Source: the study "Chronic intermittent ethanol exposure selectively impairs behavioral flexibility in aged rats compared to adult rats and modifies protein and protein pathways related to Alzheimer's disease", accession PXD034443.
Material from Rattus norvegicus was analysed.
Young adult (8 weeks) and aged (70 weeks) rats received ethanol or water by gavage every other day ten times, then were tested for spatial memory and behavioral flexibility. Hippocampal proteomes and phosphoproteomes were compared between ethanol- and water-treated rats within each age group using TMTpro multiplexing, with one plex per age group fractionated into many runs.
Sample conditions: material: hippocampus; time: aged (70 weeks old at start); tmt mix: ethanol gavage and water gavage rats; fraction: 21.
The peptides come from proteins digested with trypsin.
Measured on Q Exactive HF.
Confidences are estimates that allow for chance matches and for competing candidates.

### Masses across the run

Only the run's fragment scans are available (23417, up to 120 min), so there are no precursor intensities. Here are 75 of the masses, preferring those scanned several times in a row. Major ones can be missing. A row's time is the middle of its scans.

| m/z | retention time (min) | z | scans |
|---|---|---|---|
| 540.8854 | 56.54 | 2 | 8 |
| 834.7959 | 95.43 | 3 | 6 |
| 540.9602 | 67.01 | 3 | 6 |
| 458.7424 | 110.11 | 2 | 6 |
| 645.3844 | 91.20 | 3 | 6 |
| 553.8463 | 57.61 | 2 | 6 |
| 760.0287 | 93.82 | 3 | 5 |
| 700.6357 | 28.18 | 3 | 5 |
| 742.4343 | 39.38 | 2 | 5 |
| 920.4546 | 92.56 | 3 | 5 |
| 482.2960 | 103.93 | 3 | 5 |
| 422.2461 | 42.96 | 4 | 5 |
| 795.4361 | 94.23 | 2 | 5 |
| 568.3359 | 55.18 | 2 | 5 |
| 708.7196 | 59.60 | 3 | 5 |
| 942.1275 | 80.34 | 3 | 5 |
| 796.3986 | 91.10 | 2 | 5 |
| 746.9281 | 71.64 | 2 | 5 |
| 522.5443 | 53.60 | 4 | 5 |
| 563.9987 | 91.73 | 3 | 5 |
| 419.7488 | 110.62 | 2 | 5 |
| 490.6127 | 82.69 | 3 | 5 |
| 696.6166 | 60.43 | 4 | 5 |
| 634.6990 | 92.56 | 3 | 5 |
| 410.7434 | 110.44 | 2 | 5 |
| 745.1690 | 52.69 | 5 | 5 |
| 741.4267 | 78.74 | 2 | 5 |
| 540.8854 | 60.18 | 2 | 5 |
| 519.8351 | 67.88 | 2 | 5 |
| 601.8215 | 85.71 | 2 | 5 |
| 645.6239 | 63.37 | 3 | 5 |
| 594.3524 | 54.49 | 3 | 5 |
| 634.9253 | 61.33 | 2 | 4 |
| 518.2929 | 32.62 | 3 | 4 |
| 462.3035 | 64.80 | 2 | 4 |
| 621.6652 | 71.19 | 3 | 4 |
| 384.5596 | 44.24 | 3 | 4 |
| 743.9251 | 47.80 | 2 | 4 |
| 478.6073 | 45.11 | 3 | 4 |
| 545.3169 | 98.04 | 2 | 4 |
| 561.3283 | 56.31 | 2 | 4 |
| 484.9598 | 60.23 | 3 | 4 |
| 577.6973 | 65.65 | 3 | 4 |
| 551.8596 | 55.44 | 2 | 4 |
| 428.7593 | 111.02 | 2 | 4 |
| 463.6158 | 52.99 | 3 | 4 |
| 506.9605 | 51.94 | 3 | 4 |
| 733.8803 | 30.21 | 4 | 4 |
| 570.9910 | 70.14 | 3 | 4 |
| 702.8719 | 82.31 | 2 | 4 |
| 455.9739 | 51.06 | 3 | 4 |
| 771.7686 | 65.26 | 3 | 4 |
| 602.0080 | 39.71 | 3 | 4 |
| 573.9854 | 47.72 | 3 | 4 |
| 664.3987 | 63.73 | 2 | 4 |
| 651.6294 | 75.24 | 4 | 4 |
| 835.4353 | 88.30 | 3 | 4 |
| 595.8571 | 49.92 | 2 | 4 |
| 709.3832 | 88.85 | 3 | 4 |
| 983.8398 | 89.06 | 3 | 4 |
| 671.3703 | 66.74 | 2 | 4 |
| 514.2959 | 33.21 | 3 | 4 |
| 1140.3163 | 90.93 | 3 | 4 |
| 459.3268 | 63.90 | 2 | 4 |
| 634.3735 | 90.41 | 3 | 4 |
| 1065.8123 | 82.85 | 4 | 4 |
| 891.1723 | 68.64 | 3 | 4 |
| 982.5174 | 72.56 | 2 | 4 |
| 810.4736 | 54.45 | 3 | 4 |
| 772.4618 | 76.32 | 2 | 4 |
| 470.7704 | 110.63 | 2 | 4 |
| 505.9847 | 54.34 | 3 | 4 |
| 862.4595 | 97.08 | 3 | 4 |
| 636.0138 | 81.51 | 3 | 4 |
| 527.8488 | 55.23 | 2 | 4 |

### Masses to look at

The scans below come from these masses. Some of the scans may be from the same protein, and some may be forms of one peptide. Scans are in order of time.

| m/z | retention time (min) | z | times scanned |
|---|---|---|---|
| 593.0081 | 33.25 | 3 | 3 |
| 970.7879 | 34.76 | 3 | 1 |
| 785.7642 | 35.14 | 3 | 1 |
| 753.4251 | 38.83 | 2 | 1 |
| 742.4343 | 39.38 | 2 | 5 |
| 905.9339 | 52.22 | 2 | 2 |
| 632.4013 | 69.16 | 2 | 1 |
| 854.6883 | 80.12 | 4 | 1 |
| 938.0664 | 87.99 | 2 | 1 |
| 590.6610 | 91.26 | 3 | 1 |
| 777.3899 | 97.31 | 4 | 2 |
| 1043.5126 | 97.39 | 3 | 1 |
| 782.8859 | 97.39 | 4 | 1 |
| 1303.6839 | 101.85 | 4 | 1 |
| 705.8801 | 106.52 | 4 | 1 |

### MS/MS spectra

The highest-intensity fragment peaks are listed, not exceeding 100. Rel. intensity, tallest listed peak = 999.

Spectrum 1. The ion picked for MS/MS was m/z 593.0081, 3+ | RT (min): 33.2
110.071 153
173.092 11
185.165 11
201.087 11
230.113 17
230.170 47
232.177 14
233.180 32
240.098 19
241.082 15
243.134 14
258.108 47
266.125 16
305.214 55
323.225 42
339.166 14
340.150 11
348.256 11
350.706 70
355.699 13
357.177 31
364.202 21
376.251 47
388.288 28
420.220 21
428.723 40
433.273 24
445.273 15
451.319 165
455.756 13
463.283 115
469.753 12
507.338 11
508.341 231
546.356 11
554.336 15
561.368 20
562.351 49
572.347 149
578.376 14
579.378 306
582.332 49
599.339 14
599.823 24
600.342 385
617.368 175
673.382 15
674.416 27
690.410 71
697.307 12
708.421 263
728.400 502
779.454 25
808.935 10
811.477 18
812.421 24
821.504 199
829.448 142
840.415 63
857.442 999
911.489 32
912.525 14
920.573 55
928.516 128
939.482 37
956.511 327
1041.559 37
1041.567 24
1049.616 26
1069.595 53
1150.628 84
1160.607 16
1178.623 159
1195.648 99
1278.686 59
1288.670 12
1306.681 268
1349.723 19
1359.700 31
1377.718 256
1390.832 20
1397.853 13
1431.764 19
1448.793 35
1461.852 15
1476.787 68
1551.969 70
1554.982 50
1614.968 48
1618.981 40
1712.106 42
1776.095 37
Peak assignments: 451.319 y1, 508.341 y2, 579.378 y3, 708.421 y4, 821.504 y5, 920.573 y6, 1049.616 y7, 376.251 b1, 463.283 b2, 600.342 b3, 728.400 b4, 857.442 b5, 956.511 b6, 1069.595 b7, 599.823 b8++, 561.368 y3-H2O, 562.351 y3-NH3, 690.410 y4-H2O, 445.273 b2-H2O, 582.332 b3-H2O, 355.699 b4-H2O++, 840.415 b5-NH3, 420.220 b5-H2O++, 939.482 b6-NH3, 469.753 b6-H2O++, 348.256 a1, 572.347 a3, 829.448 a5, 928.516 a6, 173.092 internal-EA-CO, 201.087 internal-EA, 230.113 internal-QE-CO, 240.098 internal-QE-H2O, 243.134 internal-LE, 258.108 internal-QE, 266.125 internal-HQ, 339.166 internal-QEV-H2O, 357.177 internal-QEV, 110.071 imm. H, 305.214 tag ion
Best candidate: [+304.2071]-ASHQEVLEAGK[+304.2071]
Confidence: 99%
Source protein: Purine nucleoside phosphorylase (Pnp, P85973)

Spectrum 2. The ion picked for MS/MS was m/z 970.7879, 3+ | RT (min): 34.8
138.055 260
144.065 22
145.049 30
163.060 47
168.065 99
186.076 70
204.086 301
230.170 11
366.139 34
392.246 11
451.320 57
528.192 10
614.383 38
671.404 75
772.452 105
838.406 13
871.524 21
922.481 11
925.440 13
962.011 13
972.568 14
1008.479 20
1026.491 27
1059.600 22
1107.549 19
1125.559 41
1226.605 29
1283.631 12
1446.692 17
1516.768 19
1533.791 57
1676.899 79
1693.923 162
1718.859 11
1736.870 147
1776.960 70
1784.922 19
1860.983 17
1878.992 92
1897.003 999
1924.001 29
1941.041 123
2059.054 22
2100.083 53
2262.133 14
Peak assignments: -
Best candidate: not identified

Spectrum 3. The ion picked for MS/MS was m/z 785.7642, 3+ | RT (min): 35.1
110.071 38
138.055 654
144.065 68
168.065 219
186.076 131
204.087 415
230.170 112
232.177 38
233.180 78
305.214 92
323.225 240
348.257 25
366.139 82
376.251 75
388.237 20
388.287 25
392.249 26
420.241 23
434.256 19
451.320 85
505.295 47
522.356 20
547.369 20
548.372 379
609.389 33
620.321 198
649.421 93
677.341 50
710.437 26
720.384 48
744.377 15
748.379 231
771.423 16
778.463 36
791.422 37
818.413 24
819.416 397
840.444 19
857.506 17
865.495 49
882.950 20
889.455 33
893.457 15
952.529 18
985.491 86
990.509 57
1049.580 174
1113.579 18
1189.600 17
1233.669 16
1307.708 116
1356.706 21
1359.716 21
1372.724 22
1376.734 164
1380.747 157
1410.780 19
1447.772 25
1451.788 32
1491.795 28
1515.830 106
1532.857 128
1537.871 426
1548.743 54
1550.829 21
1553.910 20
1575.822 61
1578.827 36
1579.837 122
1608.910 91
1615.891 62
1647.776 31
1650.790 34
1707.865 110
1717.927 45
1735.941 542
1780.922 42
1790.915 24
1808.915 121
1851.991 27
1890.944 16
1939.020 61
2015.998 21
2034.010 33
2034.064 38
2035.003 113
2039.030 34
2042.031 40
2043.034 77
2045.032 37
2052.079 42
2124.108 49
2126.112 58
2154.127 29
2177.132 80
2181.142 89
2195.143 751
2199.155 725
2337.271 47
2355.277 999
Peak assignments: -
Best candidate: not identified

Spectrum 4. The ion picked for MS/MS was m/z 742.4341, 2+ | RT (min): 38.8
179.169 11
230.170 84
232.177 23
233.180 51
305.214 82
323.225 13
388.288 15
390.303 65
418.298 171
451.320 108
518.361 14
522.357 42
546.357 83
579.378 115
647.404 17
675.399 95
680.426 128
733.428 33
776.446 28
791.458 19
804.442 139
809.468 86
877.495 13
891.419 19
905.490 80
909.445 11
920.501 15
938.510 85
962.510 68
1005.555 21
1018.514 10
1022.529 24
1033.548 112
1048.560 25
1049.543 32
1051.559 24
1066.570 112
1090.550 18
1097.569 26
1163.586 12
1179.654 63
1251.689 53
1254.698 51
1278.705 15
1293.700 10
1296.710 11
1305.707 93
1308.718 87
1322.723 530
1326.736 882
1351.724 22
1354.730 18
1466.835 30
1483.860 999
Peak assignments: 451.320 y1, 522.357 y2, 579.378 y3, 680.426 y4, 809.468 y5, 938.510 y6, 1066.570 y7, 418.298 b1, 546.357 b2, 675.399 b3, 804.442 b4, 905.490 b5, 962.510 b6, 1033.548 b7, 791.458 y5-H2O, 920.501 y6-H2O, 1048.560 y7-H2O, 1049.543 y7-NH3, 390.303 a1, 518.361 a2, 647.404 a3, 776.446 a4, 877.495 a5, 1005.555 a7, 733.428 p-H2O++, 1483.860 p, 305.214 tag ion
Best candidate: [+304.2071]-LQEETGAK[+304.2071]
Confidence: 99%
Source protein: KH domain-containing, RNA-binding, signal transduction-associated protein 1 (Khdrbs1, Q91V33) (or a close relative)

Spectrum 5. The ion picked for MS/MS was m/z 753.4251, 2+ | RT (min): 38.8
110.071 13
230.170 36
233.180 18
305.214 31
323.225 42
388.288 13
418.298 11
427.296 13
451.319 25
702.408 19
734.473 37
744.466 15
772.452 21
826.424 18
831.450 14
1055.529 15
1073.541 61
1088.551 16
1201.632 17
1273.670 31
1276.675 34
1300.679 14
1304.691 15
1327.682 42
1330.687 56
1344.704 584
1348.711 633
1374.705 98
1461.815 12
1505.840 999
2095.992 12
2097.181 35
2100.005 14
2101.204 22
Peak assignments: 451.319 y1, 831.450 y5, 1088.551 y7, 418.298 b1, 826.424 b4, 1055.529 b7, 1505.840 p, 305.214 tag ion
Best candidate: [+304.2071]-LQEETGAK[+304.2071] + a sodium ion in place of a proton (+21.982 Da) (site open)
Confidence: 40%
Source protein: KH domain-containing, RNA-binding, signal transduction-associated protein 1 (Khdrbs1, Q91V33) (or a close relative), if the peptide is right

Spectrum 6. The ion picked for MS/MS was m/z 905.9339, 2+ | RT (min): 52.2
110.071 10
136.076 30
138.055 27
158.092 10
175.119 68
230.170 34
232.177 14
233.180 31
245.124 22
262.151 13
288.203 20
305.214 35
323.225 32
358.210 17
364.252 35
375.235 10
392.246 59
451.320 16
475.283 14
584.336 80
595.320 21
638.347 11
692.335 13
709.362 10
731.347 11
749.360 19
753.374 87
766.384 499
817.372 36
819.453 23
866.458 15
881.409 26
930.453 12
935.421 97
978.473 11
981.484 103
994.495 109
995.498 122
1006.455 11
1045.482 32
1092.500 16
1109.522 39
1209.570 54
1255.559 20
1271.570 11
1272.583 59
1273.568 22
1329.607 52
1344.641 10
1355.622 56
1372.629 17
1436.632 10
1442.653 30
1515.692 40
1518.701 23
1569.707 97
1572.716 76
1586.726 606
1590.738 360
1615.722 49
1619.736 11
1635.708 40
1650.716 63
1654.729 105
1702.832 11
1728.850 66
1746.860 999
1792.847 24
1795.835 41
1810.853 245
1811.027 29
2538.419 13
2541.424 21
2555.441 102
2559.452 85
Peak assignments: 175.119 y1, 262.151 y2, 375.235 y3, 595.320 y5, 709.362 y6, 766.384 y7, 881.409 y8, 994.495 y9, 1109.522 y10, 1272.583 y11, 392.246 b1, 817.372 b4, 930.453 b5, 1045.482 b6, 1273.568 b9, 1436.632 b10, 158.092 y1-NH3, 245.124 y2-NH3, 358.210 y3-NH3, 692.335 y6-NH3, 749.360 y7-NH3, 1092.500 y10-NH3, 1355.622 y12-CH4SO, 475.283 b2-CH4SO, 638.347 b3-CH4SO, 753.374 b4-CH4SO, 866.458 b5-CH4SO, 981.484 b6-CH4SO, 1209.570 b9-CH4SO, 1255.559 b9-H2O, 1372.629 b10-CH4SO, 364.252 a1, 1810.853 p, 136.076 imm. Y, 305.214 tag ion, 995.498 y9 13C
Best candidate: [+304.2071]-SM[+15.9949]YDLDGNGYISR
Confidence: 99%
Source protein: Neuron-specific calcium-binding protein hippocalcin (Hpca, P84076) (or a close relative)

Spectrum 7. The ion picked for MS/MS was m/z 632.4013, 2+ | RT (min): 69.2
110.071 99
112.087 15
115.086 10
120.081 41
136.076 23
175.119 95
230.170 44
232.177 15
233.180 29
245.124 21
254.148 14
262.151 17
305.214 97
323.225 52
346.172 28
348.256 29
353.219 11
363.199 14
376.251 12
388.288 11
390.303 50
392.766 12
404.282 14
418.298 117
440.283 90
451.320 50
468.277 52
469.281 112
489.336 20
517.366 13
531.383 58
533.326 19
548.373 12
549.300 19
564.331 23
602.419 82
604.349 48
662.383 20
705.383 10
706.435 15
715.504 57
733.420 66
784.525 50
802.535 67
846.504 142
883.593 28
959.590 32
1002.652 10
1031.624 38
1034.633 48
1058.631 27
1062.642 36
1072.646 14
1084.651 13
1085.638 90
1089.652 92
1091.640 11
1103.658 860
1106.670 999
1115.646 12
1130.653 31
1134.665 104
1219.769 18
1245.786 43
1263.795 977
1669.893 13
Peak assignments: 175.119 y1, 262.151 y2, 363.199 y3, 549.300 y5, 662.383 y6, 733.420 y7, 846.504 y8, 418.298 b1, 531.383 b2, 602.419 b3, 715.504 b4, 802.535 b5, 1002.652 b7, 245.124 y2-NH3, 346.172 y3-NH3, 784.525 b5-H2O, 883.593 b6-H2O, 390.303 a1, 1263.795 p, 112.087 imm. R-NH3, 305.214 tag ion
Best candidate: [+304.2071]-IIALSVTSR
Confidence: 99%
Source protein: Neuron-specific calcium-binding protein hippocalcin (Hpca, P84076) (or a close relative)

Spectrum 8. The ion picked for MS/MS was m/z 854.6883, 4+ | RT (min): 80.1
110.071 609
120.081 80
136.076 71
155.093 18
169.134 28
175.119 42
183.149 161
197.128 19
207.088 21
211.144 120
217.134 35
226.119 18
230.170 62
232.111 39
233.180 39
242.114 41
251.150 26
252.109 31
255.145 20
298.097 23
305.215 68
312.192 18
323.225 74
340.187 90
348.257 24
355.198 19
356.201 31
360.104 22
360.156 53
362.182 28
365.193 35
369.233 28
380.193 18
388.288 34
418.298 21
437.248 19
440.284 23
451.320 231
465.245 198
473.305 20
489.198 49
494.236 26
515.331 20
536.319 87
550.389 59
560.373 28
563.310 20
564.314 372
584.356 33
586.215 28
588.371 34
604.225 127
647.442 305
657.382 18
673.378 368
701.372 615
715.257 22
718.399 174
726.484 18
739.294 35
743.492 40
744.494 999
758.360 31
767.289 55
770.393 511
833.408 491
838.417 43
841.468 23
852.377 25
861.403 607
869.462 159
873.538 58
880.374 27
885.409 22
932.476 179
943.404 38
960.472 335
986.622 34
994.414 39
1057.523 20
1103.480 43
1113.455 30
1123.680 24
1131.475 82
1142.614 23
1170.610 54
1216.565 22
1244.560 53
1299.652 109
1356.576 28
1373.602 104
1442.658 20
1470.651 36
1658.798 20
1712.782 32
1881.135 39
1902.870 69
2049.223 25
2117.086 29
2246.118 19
Peak assignments: 451.320 y1, 550.389 y2, 647.442 y3, 744.494 y4, 873.538 y5, 986.622 y6, 1123.680 y7, 2117.086 y15, 2246.118 y16, 465.245 b1, 564.314 b2, 701.372 b3, 861.403 b4, 960.472 b5, 1057.523 b6, 1170.610 b7, 1299.652 b8, 1658.798 b11, 1902.870 b13, 726.484 y4-H2O, 437.248 a1, 536.319 a2, 673.378 a3, 833.408 a4, 932.476 a5, 1142.614 a7, 169.134 internal-VP-CO, 183.149 internal-PL-CO, 197.128 internal-VP, 211.144 internal-PL, 251.150 internal-HL, 252.109 internal-NH, 298.097 internal-HC[+57.0215], 340.187 internal-PLE, 360.104 internal-DED, 360.156 internal-PFD, 362.182 internal-HLE-H2O, 365.193 internal-LNH, 380.193 internal-HLE, 489.198 internal-EPFD, 494.236 internal-NHLE, 604.225 internal-PFDED, 767.289 internal-PFDEDY, 110.071 imm. H, 120.081 imm. F, 136.076 imm. Y, 305.215 tag ion
Best candidate: [+304.2071]-C[+57.0215]VHC[+57.0215]VPLEPFDEDYLNHLEPPVK[+304.2071]
Confidence: 99%
Source protein: Nuclear protein localization protein 4 homolog (Nploc4, Q9ES54)

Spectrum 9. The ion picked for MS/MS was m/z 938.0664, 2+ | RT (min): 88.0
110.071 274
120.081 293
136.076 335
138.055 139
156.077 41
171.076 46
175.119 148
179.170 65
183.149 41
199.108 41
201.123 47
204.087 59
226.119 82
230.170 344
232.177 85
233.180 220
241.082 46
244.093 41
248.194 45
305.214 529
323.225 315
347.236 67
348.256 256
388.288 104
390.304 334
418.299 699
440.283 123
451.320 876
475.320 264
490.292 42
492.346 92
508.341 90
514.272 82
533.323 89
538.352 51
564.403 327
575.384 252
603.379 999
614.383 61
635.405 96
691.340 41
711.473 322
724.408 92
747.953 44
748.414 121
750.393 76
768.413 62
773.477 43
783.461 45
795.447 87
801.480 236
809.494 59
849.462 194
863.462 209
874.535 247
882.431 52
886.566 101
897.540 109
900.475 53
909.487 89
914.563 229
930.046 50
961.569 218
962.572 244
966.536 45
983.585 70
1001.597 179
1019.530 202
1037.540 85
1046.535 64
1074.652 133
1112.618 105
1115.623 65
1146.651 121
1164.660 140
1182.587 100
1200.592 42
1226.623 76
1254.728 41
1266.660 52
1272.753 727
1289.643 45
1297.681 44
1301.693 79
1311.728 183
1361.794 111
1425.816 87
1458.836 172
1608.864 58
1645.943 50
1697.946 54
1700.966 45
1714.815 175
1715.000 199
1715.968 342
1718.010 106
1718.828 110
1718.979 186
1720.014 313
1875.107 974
Peak assignments: 451.320 y1, 564.403 y2, 711.473 y3, 874.535 y4, 961.569 y5, 1074.652 y6, 1272.753 y8, 418.299 b1, 475.320 b2, 603.379 b3, 801.480 b5, 914.563 b6, 1001.597 b7, 1164.660 b8, 1311.728 b9, 897.540 b6-NH3, 983.585 b7-H2O, 1146.651 b8-H2O, 390.304 a1, 575.384 a3, 886.566 a6, 199.108 internal-PT, 201.123 internal-IS, 226.119 internal-QP, 120.081 imm. F, 136.076 imm. Y, 305.214 tag ion, 962.572 y5 13C
Best candidate: [+304.2071]-IGQPTISYFLK[+304.2071]
Confidence: 99%
Source protein: Large ribosomal subunit protein uL11m (Mrpl11, Q5XIE3)

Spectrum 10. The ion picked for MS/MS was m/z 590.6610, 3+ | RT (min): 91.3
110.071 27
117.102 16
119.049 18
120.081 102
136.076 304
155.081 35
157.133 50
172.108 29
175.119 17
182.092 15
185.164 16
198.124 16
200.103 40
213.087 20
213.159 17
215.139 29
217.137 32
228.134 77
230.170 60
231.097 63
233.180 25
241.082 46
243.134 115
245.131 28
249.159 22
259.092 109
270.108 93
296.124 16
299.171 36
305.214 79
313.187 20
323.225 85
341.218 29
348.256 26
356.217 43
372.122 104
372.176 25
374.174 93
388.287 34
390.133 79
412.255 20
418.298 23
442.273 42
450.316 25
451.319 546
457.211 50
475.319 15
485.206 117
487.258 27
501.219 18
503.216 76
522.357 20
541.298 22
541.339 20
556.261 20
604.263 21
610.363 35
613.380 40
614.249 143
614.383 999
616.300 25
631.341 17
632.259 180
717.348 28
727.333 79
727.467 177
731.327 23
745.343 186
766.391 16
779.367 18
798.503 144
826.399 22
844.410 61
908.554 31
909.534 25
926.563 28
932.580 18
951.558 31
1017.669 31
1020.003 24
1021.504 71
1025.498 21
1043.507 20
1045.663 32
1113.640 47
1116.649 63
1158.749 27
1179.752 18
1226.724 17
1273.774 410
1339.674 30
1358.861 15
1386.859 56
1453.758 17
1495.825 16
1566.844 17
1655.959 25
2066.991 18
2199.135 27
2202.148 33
Peak assignments: 451.319 y1, 614.383 y2, 727.467 y3, 798.503 y4, 926.563 y5, 259.092 b2, 390.133 b3, 503.216 b4, 632.259 b5, 745.343 b6, 844.410 b7, 1043.507 b9, 909.534 y5-NH3, 241.082 b2-H2O, 372.122 b3-H2O, 485.206 b4-H2O, 614.249 b5-H2O, 727.333 b6-H2O, 826.399 b7-H2O, 1025.498 b9-H2O, 231.097 a2, 604.263 a5, 717.348 a6, 172.108 internal-QA-CO, 185.164 internal-IV-CO, 200.103 internal-QA, 213.159 internal-IV, 215.139 internal-LE-CO, 217.137 internal-ML-CO, 228.134 internal-VQ, 243.134 internal-LE, 245.131 internal-ML, 299.171 internal-VQA, 313.187 internal-QAI, 341.218 internal-IVQ, 356.217 internal-LEI, 374.174 internal-EML, 412.255 internal-IVQA, 487.258 internal-MLEI, 136.076 imm. Y, 305.214 tag ion
Best candidate: EEMLEIVQAIYK[+304.2071]
Confidence: 99%
Source protein: Neuron-specific calcium-binding protein hippocalcin (Hpca, P84076)

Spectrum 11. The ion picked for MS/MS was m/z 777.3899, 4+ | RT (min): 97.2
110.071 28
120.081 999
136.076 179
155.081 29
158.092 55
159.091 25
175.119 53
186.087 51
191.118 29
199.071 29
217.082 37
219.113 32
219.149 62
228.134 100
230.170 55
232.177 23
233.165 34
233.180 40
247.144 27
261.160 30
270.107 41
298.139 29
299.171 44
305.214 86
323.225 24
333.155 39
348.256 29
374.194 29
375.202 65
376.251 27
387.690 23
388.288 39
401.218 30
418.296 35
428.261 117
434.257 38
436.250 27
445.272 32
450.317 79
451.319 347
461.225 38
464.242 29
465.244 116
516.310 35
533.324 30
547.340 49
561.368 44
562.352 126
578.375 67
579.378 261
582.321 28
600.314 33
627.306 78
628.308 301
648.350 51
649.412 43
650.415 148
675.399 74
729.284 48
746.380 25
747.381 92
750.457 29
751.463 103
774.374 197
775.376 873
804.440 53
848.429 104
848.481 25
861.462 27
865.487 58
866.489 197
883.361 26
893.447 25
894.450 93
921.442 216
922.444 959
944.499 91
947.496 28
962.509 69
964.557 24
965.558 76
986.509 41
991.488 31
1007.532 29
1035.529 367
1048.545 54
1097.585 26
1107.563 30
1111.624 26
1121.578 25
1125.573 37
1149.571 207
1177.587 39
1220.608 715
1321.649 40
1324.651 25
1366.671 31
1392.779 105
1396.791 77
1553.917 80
Peak assignments: 175.119 y1, 648.350 y5, 848.429 y7, 947.496 y8, 1048.545 y9, 1177.587 y10, 1324.651 y11, 991.488 y18++, 434.257 b1, 547.340 b2, 675.399 b3, 804.440 b4, 861.462 b5, 962.509 b6, 1125.573 b7, 158.092 y1-NH3, 465.244 y8-H2O++, 944.499 b6-H2O, 1107.563 b7-H2O, 1097.585 a7, 120.081 imm. F, 136.076 imm. Y, 305.214 tag ion
Best candidate: [+304.2071]-ELQEGTYIMSAGPTFETVAESC[+57.0215]LLR
Confidence: 99%
Source protein: Purine nucleoside phosphorylase (Pnp, P85973)

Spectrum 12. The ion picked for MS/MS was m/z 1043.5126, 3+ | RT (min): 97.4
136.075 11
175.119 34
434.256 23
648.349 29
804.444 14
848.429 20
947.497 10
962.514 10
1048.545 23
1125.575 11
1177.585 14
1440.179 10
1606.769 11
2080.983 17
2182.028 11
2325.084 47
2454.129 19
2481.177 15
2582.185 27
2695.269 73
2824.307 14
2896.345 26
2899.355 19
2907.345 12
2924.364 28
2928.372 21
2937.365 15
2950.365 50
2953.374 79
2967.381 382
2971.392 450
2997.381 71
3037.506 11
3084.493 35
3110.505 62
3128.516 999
Peak assignments: -
Best candidate: no peptide assigned

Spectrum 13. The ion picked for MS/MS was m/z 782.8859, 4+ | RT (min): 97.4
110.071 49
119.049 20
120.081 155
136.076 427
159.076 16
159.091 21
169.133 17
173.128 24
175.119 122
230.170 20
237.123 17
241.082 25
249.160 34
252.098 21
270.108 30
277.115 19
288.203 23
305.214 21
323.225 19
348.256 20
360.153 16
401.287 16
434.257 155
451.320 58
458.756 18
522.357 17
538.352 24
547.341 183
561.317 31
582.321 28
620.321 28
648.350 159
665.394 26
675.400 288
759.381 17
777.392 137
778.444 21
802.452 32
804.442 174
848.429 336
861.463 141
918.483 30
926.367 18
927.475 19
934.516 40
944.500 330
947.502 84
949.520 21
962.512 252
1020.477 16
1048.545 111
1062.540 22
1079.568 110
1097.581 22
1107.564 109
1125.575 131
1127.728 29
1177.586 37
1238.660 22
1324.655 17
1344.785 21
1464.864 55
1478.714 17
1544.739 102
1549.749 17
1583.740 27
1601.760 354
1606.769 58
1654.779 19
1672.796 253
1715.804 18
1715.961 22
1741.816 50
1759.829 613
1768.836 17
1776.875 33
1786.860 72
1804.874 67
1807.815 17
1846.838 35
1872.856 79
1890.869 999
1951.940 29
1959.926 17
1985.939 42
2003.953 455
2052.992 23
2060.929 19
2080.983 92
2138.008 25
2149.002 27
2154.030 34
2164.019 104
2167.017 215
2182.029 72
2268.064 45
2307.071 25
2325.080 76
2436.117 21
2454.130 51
Peak assignments: -
Best candidate: unknown

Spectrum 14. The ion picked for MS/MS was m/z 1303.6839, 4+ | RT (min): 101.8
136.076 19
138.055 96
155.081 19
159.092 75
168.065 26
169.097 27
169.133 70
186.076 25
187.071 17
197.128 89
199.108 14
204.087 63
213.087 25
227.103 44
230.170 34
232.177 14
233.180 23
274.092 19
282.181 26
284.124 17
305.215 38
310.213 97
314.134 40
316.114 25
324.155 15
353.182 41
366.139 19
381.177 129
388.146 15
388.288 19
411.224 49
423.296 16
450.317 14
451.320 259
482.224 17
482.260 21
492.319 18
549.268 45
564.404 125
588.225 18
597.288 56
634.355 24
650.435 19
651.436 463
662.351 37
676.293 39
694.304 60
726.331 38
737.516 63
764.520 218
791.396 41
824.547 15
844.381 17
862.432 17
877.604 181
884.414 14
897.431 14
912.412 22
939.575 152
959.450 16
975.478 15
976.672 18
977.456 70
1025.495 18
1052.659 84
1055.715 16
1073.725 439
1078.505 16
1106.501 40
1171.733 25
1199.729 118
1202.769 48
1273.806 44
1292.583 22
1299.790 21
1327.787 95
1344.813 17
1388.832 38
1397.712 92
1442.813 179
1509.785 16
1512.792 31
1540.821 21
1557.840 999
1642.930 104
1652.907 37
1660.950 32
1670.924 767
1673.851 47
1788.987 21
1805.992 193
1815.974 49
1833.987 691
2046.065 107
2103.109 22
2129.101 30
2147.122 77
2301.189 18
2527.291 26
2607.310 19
Peak assignments: 451.320 y1, 564.404 y2, 651.436 y3, 764.520 y4, 877.604 y5, 976.672 y6, 1073.725 y7, 1202.769 y8, 1273.806 y9, 1388.832 y10, 1660.950 y13, 737.516 b1, 824.547 b2, 939.575 b3, 1052.659 b4, 1199.729 b5, 1327.787 b6, 1442.813 b7, 1557.840 b8, 1670.924 b9, 1833.987 b10, 2046.065 b12, 2147.122 b13, 2301.189 b15, 2527.291 b17, 1055.715 y7-H2O, 1642.930 y13-H2O, 1540.821 b8-NH3, 1652.907 b9-H2O, 1815.974 b10-H2O, 2129.101 b13-H2O, 2607.310 b18-NH3, 1171.733 a5, 1299.790 a6, 1805.992 a10, 155.081 internal-PG, 169.097 internal-PA, 169.133 internal-PV-CO, 187.071 internal-AD, 197.128 internal-PV, 199.108 internal-TP, 213.087 internal-PD, 227.103 internal-PE, 282.181 internal-PAL, 284.124 internal-GPE, 310.213 internal-PVL, 314.134 internal-PDT, 316.114 internal-EAD, 324.155 internal-PEP, 353.182 internal-TPGP, 381.177 internal-PGPE, 388.146 internal-SGQD, 411.224 internal-EPAL, 423.296 internal-PVLI, 482.260 internal-PALEA, 549.268 internal-PGPEPA, 597.288 internal-PALEAD, 136.076 imm. Y, 159.092 imm. W, 305.215 tag ion
Best candidate: [+304.2071]-K[+304.2071]SDLFQDDLYPDTPGPEPALEADEWLSGQDAEPVLISLK[+304.2071]
Confidence: 99%
Source protein: Coronin-6 (Coro6, Q920J3)

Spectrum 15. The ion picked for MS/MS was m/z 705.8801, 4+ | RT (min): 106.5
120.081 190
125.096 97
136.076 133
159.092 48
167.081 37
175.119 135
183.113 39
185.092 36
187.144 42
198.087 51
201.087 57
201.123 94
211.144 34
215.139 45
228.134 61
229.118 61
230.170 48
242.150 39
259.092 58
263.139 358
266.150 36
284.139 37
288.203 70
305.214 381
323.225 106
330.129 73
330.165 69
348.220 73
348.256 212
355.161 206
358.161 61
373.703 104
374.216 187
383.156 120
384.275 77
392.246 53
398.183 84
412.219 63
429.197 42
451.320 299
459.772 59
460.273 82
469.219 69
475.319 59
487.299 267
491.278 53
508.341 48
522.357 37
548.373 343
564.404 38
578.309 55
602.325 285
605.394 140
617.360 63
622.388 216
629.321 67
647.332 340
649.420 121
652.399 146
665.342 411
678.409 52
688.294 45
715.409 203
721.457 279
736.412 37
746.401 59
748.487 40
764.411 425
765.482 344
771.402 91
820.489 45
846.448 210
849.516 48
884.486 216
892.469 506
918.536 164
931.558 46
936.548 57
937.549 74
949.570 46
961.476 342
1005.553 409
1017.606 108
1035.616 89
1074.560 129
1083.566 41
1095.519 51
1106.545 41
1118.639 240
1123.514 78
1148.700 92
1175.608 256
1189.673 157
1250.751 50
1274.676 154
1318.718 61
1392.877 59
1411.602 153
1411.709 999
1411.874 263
Peak assignments: 175.119 y1, 374.216 y4, 487.299 y5, 602.325 y6, 715.409 y7, 846.448 y8, 961.476 y9, 1074.560 y10, 1175.608 y11, 1274.676 y12, 491.278 b2, 578.309 b3, 665.342 b4, 764.411 b5, 892.469 b6, 1005.553 b7, 1118.639 b8, 1189.673 b9, 1318.718 b10, 647.332 b4-H2O, 746.401 b5-H2O, 348.256 a1, 736.412 a5, 242.150 internal-LGA, 330.129 internal-AEE, 330.165 internal-TLD, 358.161 internal-EEV, 429.197 internal-AEEV, 305.214 tag ion
Best candidate: [+304.2071]-ADSSVQLLAEEVVTLDMLDLGAAR
Confidence: 99%
Source protein: ATP synthase F(1) complex subunit delta, mitochondrial (Atp5f1d, P35434)

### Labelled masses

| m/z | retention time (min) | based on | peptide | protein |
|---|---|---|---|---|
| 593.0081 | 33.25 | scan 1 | [+304.2071]-ASHQEVLEAGK[+304.2071] | Pnp |
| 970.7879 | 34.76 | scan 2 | no label | - |
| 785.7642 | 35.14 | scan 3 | no label | - |
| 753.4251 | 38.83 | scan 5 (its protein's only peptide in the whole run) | [+304.2071]-LQEETGAK[+304.2071] and a sodium ion in place of a proton (+21.982 Da), position not fixed by the fragments (only a guess) | Khdrbs1 (or a close relative), if the peptide is right (rests on one peptide) |
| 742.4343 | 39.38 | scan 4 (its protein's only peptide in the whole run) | [+304.2071]-LQEETGAK[+304.2071] | Khdrbs1 (or a close relative) (rests on one peptide) |
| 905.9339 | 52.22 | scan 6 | [+304.2071]-SM[+15.9949]YDLDGNGYISR | Hpca (or a close relative) |
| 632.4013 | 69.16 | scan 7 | [+304.2071]-IIALSVTSR | Hpca (or a close relative) |
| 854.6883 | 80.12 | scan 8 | [+304.2071]-C[+57.0215]VHC[+57.0215]VPLEPFDEDYLNHLEPPVK[+304.2071] | Nploc4 |
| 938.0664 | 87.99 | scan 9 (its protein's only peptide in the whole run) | [+304.2071]-IGQPTISYFLK[+304.2071] | Mrpl11 (rests on one peptide) |
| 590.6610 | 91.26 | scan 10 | EEMLEIVQAIYK[+304.2071] | Hpca |
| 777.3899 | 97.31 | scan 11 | [+304.2071]-ELQEGTYIMSAGPTFETVAESC[+57.0215]LLR | Pnp |
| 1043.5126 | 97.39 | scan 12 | no label | - |
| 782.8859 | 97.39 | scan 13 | no label | - |
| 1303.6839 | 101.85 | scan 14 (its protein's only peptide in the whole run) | [+304.2071]-K[+304.2071]SDLFQDDLYPDTPGPEPALEADEWLSGQDAEPVLISLK[+304.2071] | Coro6 (rests on one peptide) |
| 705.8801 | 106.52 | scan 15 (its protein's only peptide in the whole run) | [+304.2071]-ADSSVQLLAEEVVTLDMLDLGAAR | Atp5f1d (rests on one peptide) |

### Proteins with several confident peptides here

- Scans 1 and 11: 2 peptides of Purine nucleoside phosphorylase (Pnp, P85973). These scans cover residues 186-210 and 255-265 of its 289 residues.
- Scans 6, 7 and 10: 3 peptides of Neuron-specific calcium-binding protein hippocalcin (Hpca, P84076). These scans cover residues 86-94 and 106-130 of its 193 residues. 2 of the peptides could also come from a close relative.